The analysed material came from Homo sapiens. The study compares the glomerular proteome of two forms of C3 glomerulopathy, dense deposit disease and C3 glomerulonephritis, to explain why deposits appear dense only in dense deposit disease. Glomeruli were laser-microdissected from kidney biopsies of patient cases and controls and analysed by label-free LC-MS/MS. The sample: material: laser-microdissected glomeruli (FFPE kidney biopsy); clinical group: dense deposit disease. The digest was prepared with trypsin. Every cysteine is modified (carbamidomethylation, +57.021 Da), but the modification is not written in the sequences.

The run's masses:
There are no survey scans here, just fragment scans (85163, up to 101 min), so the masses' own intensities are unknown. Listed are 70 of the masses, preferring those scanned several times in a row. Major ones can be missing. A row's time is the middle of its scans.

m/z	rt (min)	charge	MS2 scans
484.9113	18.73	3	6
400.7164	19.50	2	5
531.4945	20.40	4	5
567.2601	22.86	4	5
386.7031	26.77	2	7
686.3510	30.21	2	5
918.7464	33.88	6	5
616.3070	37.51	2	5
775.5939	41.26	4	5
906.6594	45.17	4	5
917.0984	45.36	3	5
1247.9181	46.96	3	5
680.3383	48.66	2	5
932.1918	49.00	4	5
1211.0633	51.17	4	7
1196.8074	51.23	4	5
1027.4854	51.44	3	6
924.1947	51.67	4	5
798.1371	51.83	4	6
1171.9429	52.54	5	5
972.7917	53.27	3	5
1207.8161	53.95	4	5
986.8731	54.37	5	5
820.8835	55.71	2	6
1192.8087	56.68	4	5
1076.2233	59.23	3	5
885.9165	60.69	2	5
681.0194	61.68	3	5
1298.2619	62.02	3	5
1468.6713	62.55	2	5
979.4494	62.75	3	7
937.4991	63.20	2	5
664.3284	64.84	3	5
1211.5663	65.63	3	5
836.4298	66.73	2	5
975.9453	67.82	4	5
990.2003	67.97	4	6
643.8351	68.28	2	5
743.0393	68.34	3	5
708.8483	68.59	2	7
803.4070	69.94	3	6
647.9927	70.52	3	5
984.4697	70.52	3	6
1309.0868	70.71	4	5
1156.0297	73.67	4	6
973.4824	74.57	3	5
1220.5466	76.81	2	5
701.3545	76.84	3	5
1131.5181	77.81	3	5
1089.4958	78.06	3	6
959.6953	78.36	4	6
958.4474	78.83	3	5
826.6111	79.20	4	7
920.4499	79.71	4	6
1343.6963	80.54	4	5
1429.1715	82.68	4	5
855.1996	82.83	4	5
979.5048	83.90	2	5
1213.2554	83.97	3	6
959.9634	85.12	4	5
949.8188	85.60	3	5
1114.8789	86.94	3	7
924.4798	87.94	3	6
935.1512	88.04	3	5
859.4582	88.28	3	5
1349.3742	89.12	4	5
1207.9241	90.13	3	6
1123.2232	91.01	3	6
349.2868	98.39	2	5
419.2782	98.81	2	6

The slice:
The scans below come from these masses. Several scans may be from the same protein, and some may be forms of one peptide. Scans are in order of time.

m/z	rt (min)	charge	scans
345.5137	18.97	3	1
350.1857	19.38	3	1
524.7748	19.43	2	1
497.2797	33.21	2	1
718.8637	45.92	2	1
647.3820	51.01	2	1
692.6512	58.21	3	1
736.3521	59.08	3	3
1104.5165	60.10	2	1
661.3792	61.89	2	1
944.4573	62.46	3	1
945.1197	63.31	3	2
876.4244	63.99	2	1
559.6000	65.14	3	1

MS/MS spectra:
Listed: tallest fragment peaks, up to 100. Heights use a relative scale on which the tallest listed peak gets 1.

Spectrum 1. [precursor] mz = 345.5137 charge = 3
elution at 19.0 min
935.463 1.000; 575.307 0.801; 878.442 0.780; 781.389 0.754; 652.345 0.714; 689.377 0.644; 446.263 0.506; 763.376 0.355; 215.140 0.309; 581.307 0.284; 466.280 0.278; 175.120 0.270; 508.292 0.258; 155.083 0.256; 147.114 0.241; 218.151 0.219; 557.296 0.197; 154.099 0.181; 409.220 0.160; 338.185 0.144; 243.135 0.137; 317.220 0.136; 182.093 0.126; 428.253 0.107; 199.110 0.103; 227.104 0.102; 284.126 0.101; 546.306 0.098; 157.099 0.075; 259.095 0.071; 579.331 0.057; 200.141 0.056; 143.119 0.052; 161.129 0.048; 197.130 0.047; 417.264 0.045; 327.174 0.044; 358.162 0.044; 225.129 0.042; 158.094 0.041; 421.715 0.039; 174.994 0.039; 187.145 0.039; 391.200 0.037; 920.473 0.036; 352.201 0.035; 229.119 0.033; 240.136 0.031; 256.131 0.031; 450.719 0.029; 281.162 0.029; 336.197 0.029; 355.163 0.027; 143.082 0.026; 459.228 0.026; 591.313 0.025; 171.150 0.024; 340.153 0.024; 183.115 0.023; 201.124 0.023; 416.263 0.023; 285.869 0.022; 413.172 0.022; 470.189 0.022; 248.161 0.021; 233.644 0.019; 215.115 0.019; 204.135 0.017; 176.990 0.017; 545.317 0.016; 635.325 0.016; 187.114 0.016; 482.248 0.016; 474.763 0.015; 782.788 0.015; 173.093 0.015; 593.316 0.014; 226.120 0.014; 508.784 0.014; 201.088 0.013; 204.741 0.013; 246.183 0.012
Suggested sequence: VGPEADKYR - confident, 99%
From: Fibrinogen gamma chain (FGG, P02679)
Interpreted peaks: 155.08 [internal GP], 157.10 [b2], 158.09 [y1-NH3], 173.09 [internal EA-CO], 175.12 [y1], 199.11 [internal PE-CO], 201.09 [internal EA], 225.13 [y3-NH3++], 227.10 [internal PE], 233.64 [y3++], 284.13 [internal GPE], 338.19 [y2], 355.16 [internal GPEA], 391.20 [y6++], 413.17 [internal PEAD], 459.23 [y8-H2O++], 466.28 [y3], 581.31 [y4], 635.33 [y5-NH3], 652.35 [y5], 763.38 [y6-H2O], 781.39 [y6], 878.44 [y7], 935.46 [y8]

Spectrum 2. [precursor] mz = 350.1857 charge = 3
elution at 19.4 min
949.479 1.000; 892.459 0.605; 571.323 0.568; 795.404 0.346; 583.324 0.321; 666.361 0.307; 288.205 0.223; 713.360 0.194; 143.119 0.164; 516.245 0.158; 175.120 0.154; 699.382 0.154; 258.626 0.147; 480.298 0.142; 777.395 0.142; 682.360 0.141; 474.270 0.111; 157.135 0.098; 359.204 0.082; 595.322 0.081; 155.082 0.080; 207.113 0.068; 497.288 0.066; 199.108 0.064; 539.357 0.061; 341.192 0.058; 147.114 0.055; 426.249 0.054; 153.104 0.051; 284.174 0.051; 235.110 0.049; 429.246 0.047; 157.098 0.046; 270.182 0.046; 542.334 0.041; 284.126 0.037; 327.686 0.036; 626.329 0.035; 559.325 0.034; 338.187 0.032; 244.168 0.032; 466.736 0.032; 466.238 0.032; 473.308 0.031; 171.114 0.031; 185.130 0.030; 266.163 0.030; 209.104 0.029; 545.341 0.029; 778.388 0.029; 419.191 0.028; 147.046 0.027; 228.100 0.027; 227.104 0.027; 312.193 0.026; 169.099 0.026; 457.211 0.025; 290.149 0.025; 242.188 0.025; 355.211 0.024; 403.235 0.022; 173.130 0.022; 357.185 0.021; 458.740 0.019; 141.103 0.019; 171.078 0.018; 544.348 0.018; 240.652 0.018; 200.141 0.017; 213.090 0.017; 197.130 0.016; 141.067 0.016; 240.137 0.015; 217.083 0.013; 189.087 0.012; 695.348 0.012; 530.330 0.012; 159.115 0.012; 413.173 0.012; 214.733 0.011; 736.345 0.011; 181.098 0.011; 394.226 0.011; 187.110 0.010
Against scan 1, this peptide measures about 14.02 Da heavier. Recurring here: that scan's b2, y1 and y2. Moved by the same mass, divided by the ion's charge: scan 1's y3 to 480.30, y3++ to 240.65, y4 to 595.32, y5 to 666.36, y6 to 795.40.
Suggested sequence: VGPEADK[Methyl]YR - probable, 90%
From: Fibrinogen gamma chain (FGG, P02679)
Interpreted peaks: 155.08 [internal GP], 157.10 [b2], 175.12 [y1], 199.11 [internal PE-CO], 227.10 [internal PE], 240.65 [y3++], 284.13 [internal GPE], 338.19 [y2], 466.24 [y8-H2O++], 466.74 [y8-H2O++ M+1], 480.30 [y3], 595.32 [y4], 666.36 [y5], 777.40 [y6-H2O], 795.40 [y6], 892.46 [y7], 949.48 [y8]

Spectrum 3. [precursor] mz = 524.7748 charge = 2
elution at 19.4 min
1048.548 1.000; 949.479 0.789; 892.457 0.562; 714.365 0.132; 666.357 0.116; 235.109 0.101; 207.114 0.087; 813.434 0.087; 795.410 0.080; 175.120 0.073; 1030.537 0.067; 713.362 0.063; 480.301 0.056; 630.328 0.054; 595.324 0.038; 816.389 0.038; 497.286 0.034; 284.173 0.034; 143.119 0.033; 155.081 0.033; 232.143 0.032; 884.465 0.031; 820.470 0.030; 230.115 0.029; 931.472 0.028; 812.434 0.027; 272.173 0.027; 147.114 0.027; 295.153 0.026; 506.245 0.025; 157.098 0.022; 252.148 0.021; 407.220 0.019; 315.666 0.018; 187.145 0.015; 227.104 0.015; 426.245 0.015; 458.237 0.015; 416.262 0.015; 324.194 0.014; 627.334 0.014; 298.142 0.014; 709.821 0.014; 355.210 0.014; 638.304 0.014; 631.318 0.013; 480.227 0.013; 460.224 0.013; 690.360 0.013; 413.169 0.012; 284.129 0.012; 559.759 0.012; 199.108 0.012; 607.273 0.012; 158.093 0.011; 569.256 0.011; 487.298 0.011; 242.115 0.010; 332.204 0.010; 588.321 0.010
The same neutral mass as scan 2, at another charge and at about the same time. Recurring here: scan 2's b2, y1, y3, y4, y5, y6, y7 and y8.
Suggested sequence: VGPEADK[Methyl]YR - probable, 90%
From: Fibrinogen gamma chain (FGG, P02679)
Interpreted peaks: 155.08 [internal GP], 157.10 [b2], 158.09 [y1-NH3], 175.12 [y1], 199.11 [internal PE-CO], 227.10 [internal PE], 298.14 [internal PEA], 413.17 [internal PEAD], 480.30 [y3], 569.26 [b6], 595.32 [y4], 666.36 [y5], 795.41 [y6], 892.46 [y7], 931.47 [y8-H2O], 949.48 [y8], 1048.55 [precursor]

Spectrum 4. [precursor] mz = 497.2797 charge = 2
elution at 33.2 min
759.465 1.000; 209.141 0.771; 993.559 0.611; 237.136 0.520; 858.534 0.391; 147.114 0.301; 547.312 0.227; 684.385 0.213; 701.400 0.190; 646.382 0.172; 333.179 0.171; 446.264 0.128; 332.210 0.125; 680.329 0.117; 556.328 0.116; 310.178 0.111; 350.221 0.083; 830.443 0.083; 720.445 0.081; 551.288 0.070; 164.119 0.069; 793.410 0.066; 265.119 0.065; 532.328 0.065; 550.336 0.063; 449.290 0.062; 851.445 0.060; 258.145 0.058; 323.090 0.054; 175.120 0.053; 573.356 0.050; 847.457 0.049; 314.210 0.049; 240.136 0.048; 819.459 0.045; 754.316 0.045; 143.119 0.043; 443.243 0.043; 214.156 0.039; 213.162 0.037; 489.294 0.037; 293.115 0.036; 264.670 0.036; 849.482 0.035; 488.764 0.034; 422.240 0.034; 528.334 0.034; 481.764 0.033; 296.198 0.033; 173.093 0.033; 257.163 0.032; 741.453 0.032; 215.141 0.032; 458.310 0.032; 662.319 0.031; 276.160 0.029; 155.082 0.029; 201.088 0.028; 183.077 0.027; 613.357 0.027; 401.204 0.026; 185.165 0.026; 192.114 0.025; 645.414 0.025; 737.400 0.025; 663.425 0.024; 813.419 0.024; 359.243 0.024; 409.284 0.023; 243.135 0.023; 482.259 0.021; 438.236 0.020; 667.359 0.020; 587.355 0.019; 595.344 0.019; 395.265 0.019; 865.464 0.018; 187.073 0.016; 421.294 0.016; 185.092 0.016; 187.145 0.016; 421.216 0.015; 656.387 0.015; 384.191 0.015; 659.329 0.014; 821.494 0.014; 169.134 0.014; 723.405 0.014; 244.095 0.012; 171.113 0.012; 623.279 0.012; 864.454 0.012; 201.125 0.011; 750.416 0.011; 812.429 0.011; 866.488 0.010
Suggested sequence: K[Methyl]NWIQYK - possible, 40%; something else - possible, 60%
From: Fibrinogen gamma chain (FGG, P02679), if the peptide is right
Interpreted peaks: 147.11 [y1], 240.14 [b2-NH3], 257.16 [b2], 276.16 [y4++], 310.18 [y2], 421.22 [y3-NH3], 438.24 [y3], 443.24 [b3], 488.76 [precursor-NH3++], 528.33 [a4], 556.33 [b4], 656.39 [a5], 667.36 [b5-NH3], 684.39 [b5], 737.40 [y5], 819.46 [a6], 847.46 [b6], 851.45 [y6], 993.56 [precursor]

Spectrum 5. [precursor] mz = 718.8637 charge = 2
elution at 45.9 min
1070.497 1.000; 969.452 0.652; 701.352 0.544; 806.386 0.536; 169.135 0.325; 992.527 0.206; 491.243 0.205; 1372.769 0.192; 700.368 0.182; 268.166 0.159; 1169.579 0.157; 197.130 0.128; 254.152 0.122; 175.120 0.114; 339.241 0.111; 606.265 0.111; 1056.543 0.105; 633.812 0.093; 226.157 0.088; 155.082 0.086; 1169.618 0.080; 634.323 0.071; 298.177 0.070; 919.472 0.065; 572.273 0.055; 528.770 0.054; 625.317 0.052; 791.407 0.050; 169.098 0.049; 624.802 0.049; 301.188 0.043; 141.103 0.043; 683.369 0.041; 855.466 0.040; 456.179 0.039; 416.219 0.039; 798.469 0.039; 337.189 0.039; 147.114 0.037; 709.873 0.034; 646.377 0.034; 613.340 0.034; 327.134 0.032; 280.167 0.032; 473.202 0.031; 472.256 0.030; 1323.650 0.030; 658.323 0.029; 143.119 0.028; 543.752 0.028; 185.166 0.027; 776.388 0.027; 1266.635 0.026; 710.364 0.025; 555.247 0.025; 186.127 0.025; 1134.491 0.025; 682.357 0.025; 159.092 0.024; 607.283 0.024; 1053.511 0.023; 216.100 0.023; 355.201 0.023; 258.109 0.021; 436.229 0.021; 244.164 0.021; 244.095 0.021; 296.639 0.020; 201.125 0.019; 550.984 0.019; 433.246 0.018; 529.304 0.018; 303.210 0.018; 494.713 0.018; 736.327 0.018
Suggested sequence: IGPVTYSIDGCVR - confident, 99%
From: Laminin subunit alpha-2 (LAMA2, P24043)
Interpreted peaks: 143.12 [a2], 155.08 [internal GP], 169.14 [internal PV-CO], 175.12 [y1], 197.13 [internal PV], 201.13 [internal VT], 254.15 [internal GPV], 268.17 [b3], 280.17 [internal PVT-H2O], 298.18 [internal PVT], 355.20 [internal GPVT], 491.24 [y4], 606.27 [y5], 613.34 [b6-H2O], 624.80 [y11-H2O++], 633.81 [y11++], 700.37 [b7-H2O], 701.35 [y6-H2O], 709.87 [precursor-H2O++], 710.36 [precursor-NH3++], 806.39 [y7], 969.45 [y8], 1070.50 [y9], 1169.58 [y10], 1266.64 [y11], 1323.65 [y12]

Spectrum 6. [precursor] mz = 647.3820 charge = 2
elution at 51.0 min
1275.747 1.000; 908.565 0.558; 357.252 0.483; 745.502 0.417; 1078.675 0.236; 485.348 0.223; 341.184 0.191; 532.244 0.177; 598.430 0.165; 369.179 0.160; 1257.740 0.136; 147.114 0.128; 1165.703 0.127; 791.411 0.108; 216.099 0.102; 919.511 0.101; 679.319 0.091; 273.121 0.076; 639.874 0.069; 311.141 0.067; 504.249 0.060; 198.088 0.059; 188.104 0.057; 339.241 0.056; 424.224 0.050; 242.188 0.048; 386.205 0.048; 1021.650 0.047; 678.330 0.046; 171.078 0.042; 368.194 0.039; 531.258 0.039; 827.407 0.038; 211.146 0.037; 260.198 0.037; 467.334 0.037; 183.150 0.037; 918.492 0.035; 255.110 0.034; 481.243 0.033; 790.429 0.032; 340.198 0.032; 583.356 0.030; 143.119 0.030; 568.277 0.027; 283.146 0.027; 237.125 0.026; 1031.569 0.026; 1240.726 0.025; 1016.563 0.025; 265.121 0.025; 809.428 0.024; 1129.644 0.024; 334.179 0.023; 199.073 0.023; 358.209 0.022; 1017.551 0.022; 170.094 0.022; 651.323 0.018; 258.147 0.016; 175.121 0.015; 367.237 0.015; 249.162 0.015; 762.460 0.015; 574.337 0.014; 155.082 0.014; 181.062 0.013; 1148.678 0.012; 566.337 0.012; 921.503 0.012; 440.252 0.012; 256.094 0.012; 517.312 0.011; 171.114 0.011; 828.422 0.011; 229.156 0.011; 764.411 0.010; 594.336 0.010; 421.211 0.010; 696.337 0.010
Suggested sequence: QSGLYFIKPLK - confident, 99%
From: Fibrinogen gamma chain (FGG, P02679)
Interpreted peaks: 143.12 [internal GL-CO], 147.11 [y1], 171.11 [internal GL], 183.15 [internal PL-CO], 188.10 [a2], 198.09 [b2-H2O], 199.07 [b2-NH3], 211.15 [internal PL], 216.10 [b2], 242.19 [y2-H2O], 255.11 [b3-H2O], 256.09 [b3-NH3], 258.15 [internal SGL], 260.20 [y2], 273.12 [b3], 283.15 [internal YF-CO], 311.14 [internal YF], 334.18 [internal GLY], 339.24 [y3-H2O], 357.25 [y3], 358.21 [a4], 368.19 [b4-H2O], 369.18 [b4-NH3], 386.21 [b4], 421.21 [internal SGLY], 424.22 [internal LYF], 467.33 [y4-H2O], 485.35 [y4], 531.26 [b5-H2O], 532.24 [b5-NH3], 574.34 [b10++], 583.36 [y10++], 598.43 [y5], 678.33 [b6-H2O], 679.32 [b6-NH3], 696.34 [b6], 745.50 [y6], 791.41 [b7-H2O], 809.43 [b7], 908.57 [y7], 919.51 [b8-H2O], 1016.56 [b9-H2O], 1017.55 [b9-NH3], 1021.65 [y8], 1078.68 [y9], 1129.64 [b10-H2O], 1148.68 [y10-NH3], 1165.70 [y10]

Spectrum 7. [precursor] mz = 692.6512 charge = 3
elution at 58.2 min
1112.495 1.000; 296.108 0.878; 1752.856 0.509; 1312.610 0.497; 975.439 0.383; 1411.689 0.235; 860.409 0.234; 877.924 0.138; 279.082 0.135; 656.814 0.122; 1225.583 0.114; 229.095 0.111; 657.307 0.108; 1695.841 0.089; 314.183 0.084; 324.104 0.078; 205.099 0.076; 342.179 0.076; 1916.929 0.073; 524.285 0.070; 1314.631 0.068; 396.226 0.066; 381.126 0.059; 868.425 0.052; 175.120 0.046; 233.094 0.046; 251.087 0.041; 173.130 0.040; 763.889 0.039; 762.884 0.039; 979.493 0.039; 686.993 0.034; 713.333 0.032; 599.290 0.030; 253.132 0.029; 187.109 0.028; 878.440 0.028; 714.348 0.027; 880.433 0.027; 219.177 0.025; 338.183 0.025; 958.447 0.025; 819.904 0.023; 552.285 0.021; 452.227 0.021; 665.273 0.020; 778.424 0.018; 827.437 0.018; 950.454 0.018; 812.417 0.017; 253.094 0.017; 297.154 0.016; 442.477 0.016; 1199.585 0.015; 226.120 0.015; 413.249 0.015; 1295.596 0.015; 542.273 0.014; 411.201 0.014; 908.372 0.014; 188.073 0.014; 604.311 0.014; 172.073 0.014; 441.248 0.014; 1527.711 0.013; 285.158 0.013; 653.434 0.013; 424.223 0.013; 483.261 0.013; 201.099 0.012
Suggested sequence: CYGGNLVSIHDFNFNYR - confident, 99%
From: Proteoglycan 3 (PRG3, Q9Y2Y8)
Interpreted peaks: 172.07 [internal GN], 175.12 [y1], 187.11 [internal VS], 229.10 [internal GGN], 253.09 [internal HD], 285.16 [internal GNL], 296.11 [a2], 324.10 [b2], 338.18 [y2], 342.18 [internal GGNL], 381.13 [b3], 452.23 [y3], 599.29 [y4], 656.81 [y10++], 665.27 [b6], 713.33 [y5], 762.88 [y12++], 819.90 [y13++], 860.41 [y6], 868.43 [y15-NH3++], 958.45 [y16++], 975.44 [y7], 1112.50 [y8], 1225.58 [y9], 1295.60 [y10-NH3], 1312.61 [y10], 1411.69 [y11], 1695.84 [y14], 1752.86 [y15]

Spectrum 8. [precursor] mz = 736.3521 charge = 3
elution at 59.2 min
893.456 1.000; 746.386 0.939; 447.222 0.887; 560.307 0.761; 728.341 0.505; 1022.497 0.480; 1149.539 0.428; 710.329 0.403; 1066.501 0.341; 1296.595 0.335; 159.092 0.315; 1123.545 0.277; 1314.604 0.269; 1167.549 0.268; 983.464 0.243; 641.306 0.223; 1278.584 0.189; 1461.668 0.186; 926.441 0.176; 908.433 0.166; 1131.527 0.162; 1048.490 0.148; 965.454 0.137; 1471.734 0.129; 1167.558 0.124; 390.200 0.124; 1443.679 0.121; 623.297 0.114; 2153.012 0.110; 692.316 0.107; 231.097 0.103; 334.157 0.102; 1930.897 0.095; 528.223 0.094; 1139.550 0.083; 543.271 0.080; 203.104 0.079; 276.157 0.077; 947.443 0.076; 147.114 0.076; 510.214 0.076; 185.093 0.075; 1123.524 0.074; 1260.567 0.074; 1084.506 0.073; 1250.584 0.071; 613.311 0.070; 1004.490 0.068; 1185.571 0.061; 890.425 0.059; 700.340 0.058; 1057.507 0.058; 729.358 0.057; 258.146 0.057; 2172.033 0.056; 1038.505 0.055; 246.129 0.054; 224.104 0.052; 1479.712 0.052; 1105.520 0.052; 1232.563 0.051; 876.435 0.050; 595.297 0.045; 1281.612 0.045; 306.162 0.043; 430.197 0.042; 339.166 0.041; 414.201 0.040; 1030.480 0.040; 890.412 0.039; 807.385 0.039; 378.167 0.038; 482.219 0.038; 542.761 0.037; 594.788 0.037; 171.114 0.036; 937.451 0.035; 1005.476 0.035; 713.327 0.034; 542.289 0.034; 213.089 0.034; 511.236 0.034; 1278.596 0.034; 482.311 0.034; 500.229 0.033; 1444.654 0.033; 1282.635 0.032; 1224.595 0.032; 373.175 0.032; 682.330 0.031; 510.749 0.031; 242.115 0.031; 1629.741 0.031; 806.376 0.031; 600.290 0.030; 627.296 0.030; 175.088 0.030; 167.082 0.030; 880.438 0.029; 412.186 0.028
Suggested sequence: EGFGHLSPTGTTEFWLGNEK - confident, 99%
From: Fibrinogen gamma chain (FGG, P02679)
Interpreted peaks: 147.11 [y1], 159.09 [immonium W], 167.08 [internal SP-H2O], 171.11 [internal LG], 185.09 [internal SP], 203.10 [internal TT], 213.09 [internal TE-H2O], 231.10 [internal TE], 258.15 [y2-H2O], 276.16 [y2], 306.16 [internal FW-CO], 334.16 [internal FW], 373.18 [y3-NH3], 378.17 [internal TEF], 390.20 [y3], 414.20 [internal LGNE], 430.20 [y4-NH3], 447.22 [y4], 500.23 [a5], 510.21 [b5-H2O], 528.22 [b5], 542.76 [b11++], 560.31 [y5], 613.31 [a6], 623.30 [b6-H2O], 641.31 [b6], 700.34 [a7], 710.33 [b7-H2O], 728.34 [b7], 729.36 [y6-NH3], 746.39 [y6], 807.39 [b8-H2O], 876.44 [y7-NH3], 893.46 [y7], 908.43 [b9-H2O], 926.44 [b9], 965.45 [b10-H2O], 983.46 [b10], 1004.49 [y8-H2O], 1005.48 [y8-NH3], 1022.50 [y8], 1066.50 [b11-H2O], 1084.51 [b11], 1123.55 [y9], 1167.55 [b12-H2O], 1224.60 [y10], 1281.61 [y11], 1296.60 [b13-H2O], 1314.60 [b13], 1461.67 [b14], 1479.71 [y13], 1629.74 [b15-H2O]

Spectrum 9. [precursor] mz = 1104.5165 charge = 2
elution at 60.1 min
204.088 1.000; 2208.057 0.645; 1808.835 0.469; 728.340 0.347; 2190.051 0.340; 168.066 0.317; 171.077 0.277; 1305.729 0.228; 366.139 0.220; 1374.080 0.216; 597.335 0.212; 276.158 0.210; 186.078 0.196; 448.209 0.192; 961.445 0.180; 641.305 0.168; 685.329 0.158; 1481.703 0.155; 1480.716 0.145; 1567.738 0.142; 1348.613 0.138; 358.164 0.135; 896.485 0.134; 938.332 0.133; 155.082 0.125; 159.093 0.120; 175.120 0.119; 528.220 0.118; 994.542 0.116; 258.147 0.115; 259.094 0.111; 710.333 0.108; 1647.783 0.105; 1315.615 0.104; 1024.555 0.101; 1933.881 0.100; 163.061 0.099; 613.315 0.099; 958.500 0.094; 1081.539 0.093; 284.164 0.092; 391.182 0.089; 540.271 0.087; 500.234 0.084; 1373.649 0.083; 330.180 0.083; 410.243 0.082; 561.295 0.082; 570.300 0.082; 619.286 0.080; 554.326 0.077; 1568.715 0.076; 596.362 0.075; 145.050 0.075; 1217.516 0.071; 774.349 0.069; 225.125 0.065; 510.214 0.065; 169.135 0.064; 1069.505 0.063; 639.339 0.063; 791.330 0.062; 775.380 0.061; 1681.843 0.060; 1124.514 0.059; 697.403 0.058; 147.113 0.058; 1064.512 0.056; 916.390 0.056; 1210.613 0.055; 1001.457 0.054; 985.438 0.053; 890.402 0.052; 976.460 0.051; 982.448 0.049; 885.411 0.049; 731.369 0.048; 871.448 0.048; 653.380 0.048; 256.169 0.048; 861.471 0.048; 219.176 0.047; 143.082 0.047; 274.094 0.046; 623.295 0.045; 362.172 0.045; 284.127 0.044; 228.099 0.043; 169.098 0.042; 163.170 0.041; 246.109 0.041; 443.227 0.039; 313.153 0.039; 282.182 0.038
Against scan 8, the neutral mass is about 0.98 Da heavier. The peaks in common include that scan's b5, b6, b7, y1 and y2. Moved by the same mass: that scan's y3 to 391.18, y4 to 448.21, y5 to 561.30, y9 to 1124.51, y13 to 1480.72.
Suggested sequence: EGFGHLSPTGTTEFWLGN[Deamidated]EK - probable, 90%
From: Fibrinogen gamma chain (FGG, P02679)
Interpreted peaks: 147.11 [y1], 159.09 [immonium W], 258.15 [y2-H2O], 276.16 [y2], 391.18 [y3], 448.21 [y4], 510.21 [b5-H2O], 528.22 [b5], 561.30 [y5], 613.32 [a6], 623.30 [b6-H2O], 641.31 [b6], 710.33 [b7-H2O], 728.34 [b7], 1124.51 [y9], 1480.72 [y13], 1567.74 [y14]

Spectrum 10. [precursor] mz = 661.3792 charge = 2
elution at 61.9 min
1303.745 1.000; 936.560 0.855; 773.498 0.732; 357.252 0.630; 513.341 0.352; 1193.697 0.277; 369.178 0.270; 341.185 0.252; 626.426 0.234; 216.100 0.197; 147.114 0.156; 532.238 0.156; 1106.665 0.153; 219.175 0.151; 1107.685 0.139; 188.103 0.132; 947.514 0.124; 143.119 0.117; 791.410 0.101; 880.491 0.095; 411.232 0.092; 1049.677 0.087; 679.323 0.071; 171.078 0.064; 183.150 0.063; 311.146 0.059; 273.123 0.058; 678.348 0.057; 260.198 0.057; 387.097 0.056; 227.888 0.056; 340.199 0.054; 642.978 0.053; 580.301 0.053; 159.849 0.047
Compared with scan 6, the neutral mass is about 27.99 Da heavier. The peaks in common include that scan's b2, b3, y1, y2 and y3. Moved by the same mass: scan 6's y4 to 513.34, y5 to 626.43, y6 to 773.50, y7 to 936.56, y9 to 1106.67.
Suggested sequence: QSGLYFIK[Formyl]PLK - probable, 90%
From: Fibrinogen gamma chain (FGG, P02679)
Interpreted peaks: 147.11 [y1], 188.10 [a2], 216.10 [b2], 260.20 [y2], 273.12 [b3], 357.25 [y3], 369.18 [b4-NH3], 513.34 [y4], 532.24 [b5-NH3], 626.43 [y5], 773.50 [y6], 791.41 [b7-H2O], 936.56 [y7], 947.51 [b8-H2O], 1106.67 [y9], 1193.70 [y10]

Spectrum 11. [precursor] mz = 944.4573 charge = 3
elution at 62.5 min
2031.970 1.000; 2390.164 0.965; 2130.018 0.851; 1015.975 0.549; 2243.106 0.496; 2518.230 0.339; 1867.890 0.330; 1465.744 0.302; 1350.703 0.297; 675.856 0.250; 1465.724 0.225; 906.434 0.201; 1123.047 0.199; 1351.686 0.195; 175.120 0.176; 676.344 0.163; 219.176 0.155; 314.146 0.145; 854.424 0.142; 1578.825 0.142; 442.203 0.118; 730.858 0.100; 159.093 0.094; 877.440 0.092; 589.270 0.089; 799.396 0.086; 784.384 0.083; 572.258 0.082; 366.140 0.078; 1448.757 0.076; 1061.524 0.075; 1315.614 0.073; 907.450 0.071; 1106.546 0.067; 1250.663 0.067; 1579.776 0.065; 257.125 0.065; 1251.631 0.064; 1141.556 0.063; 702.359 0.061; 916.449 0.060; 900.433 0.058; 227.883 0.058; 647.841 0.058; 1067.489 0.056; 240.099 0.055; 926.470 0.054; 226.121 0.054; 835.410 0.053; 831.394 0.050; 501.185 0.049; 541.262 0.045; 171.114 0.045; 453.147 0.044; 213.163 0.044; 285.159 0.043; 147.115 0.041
Suggested sequence: ANQQFLVYCEIDGSGNGWTVFQK[Methyl]R - unlikely, 35%; something else - likely, 65%
From: Fibrinogen gamma chain (FGG, P02679), if the peptide is right
Interpreted peaks: 159.09 [immonium W], 175.12 [y1], 257.13 [internal QQ], 314.15 [b3], 442.20 [b4], 453.15 [internal YCE], 589.27 [b5], 675.86 [y12++], 702.36 [b6], 854.42 [y15++], 1015.98 [y17++], 1350.70 [y12], 1465.72 [y13], 1578.83 [y14], 1867.89 [y16], 2130.02 [y18], 2243.11 [y19], 2390.16 [y20], 2518.23 [y21]

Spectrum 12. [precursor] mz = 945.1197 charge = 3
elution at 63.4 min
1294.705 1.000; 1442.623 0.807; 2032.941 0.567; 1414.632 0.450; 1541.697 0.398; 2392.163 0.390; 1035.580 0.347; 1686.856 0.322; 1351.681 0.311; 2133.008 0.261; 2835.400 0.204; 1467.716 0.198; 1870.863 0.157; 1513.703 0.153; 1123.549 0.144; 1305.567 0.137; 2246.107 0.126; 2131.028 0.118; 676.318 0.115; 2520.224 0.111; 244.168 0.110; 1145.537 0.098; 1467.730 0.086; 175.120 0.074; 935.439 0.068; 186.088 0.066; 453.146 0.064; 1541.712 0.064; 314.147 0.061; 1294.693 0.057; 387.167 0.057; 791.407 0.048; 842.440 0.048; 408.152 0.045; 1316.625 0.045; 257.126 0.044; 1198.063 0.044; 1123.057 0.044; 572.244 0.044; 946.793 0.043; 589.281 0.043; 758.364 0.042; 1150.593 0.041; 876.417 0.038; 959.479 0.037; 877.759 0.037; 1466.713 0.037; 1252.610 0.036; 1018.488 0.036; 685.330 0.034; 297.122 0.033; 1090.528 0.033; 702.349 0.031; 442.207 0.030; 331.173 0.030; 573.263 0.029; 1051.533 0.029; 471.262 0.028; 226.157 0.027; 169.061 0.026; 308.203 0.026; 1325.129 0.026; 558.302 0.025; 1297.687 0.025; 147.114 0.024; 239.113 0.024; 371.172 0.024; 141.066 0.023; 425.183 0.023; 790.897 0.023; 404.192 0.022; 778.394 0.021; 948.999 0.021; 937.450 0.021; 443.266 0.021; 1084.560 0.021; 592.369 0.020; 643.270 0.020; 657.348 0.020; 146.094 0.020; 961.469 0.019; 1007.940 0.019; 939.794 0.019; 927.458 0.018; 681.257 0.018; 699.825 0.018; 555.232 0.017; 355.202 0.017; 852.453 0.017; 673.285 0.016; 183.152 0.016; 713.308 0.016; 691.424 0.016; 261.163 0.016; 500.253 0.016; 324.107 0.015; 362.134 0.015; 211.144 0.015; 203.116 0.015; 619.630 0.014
Suggested sequence: ANQQFLVYCEIDGSGNGW[Oxidation]TVFQKR - unlikely, 35%; something else - likely, 65%
From: Fibrinogen gamma chain (FGG, P02679), if the peptide is right
Interpreted peaks: 169.06 [b2-NH3], 175.12 [y1], 186.09 [b2], 297.12 [b3-NH3], 314.15 [b3], 371.17 [internal NQQ], 425.18 [b4-NH3], 442.21 [b4], 453.15 [internal YCE], 572.24 [b5-NH3], 589.28 [b5], 685.33 [b6-NH3], 702.35 [b6], 790.90 [y14++], 935.44 [y16++], 1123.06 [y19++], 1467.72 [y13], 2032.94 [y17], 2392.16 [y20], 2520.22 [y21]

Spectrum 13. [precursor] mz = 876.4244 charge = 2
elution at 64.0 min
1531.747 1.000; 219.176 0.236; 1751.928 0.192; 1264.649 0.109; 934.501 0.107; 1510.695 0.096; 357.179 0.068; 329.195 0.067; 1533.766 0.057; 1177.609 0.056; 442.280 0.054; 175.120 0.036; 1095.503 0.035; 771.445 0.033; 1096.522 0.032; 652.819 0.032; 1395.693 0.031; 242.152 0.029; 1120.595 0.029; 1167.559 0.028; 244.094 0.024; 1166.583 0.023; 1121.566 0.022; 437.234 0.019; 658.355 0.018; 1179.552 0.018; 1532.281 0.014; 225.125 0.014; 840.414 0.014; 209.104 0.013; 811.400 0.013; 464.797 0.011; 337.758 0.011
Suggested sequence: IQDMSGWYLTDLPGR - confident, 99%
From: Laminin subunit alpha-2 (LAMA2, P24043)
Interpreted peaks: 175.12 [y1], 225.13 [b2-NH3], 242.15 [b2], 329.20 [y3], 357.18 [b3], 442.28 [y4], 658.36 [y6], 771.45 [y7], 934.50 [y8], 1120.60 [y9], 1177.61 [y10], 1264.65 [y11], 1395.69 [y12], 1510.70 [y13]

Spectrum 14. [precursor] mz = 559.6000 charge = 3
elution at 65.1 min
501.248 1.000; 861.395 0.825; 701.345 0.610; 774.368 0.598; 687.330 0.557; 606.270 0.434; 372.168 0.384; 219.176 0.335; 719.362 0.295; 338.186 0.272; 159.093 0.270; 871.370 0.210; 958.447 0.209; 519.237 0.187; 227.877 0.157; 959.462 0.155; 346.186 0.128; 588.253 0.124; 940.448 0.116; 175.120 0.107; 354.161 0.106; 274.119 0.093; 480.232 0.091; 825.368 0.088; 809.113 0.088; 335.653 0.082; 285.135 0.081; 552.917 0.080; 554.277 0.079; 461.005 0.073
Suggested sequence: SFHFSLPSSWYYR - confident, 99%
From: Isoform 1 of Complement decay-accelerating factor (CD55, P08174-2)
Interpreted peaks: 159.09 [immonium W], 175.12 [y1], 274.12 [internal SW], 285.14 [internal FH], 335.65 [y4-NH3++], 338.19 [y2], 354.16 [b3-H2O], 372.17 [b3], 501.25 [y3], 519.24 [b4], 588.25 [b5-H2O], 606.27 [b5], 687.33 [y4], 701.35 [b6-H2O], 719.36 [b6], 774.37 [y5], 861.40 [y6], 958.45 [y7]

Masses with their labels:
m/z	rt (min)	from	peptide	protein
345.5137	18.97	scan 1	VGPEADKYR	FGG
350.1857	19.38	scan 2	VGPEADK[Methyl]YR	FGG
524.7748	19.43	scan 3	VGPEADK[Methyl]YR	FGG
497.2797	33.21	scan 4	K[Methyl]NWIQYK (only a guess)	FGG, if the peptide is right
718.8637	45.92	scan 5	IGPVTYSIDGCVR	LAMA2
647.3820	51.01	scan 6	QSGLYFIKPLK	FGG
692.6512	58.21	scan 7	CYGGNLVSIHDFNFNYR	PRG3
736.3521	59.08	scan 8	EGFGHLSPTGTTEFWLGNEK	FGG
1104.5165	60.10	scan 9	EGFGHLSPTGTTEFWLGN[Deamidated]EK	FGG
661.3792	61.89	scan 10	QSGLYFIK[Formyl]PLK	FGG
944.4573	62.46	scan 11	ANQQFLVYCEIDGSGNGWTVFQK[Methyl]R (only a guess)	FGG, if the peptide is right
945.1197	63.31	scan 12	ANQQFLVYCEIDGSGNGW[Oxidation]TVFQKR (only a guess)	FGG, if the peptide is right
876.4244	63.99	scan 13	IQDMSGWYLTDLPGR	LAMA2
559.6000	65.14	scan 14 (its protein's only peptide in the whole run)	SFHFSLPSSWYYR	CD55 (rests on one peptide)

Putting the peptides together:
- Scans 1, 2, 3, 6, 8, 9 and 10: 3 peptides of Fibrinogen gamma chain (FGG, P02679). These scans cover residues 189-199, 239-258 and 293-301 of its 453 residues. Scans 4, 11 and 12 may belong here too.
- Scans 5 and 13: 2 peptides of Laminin subunit alpha-2 (LAMA2, P24043). These scans cover residues 537-551 and 2899-2911 of its 3122 residues.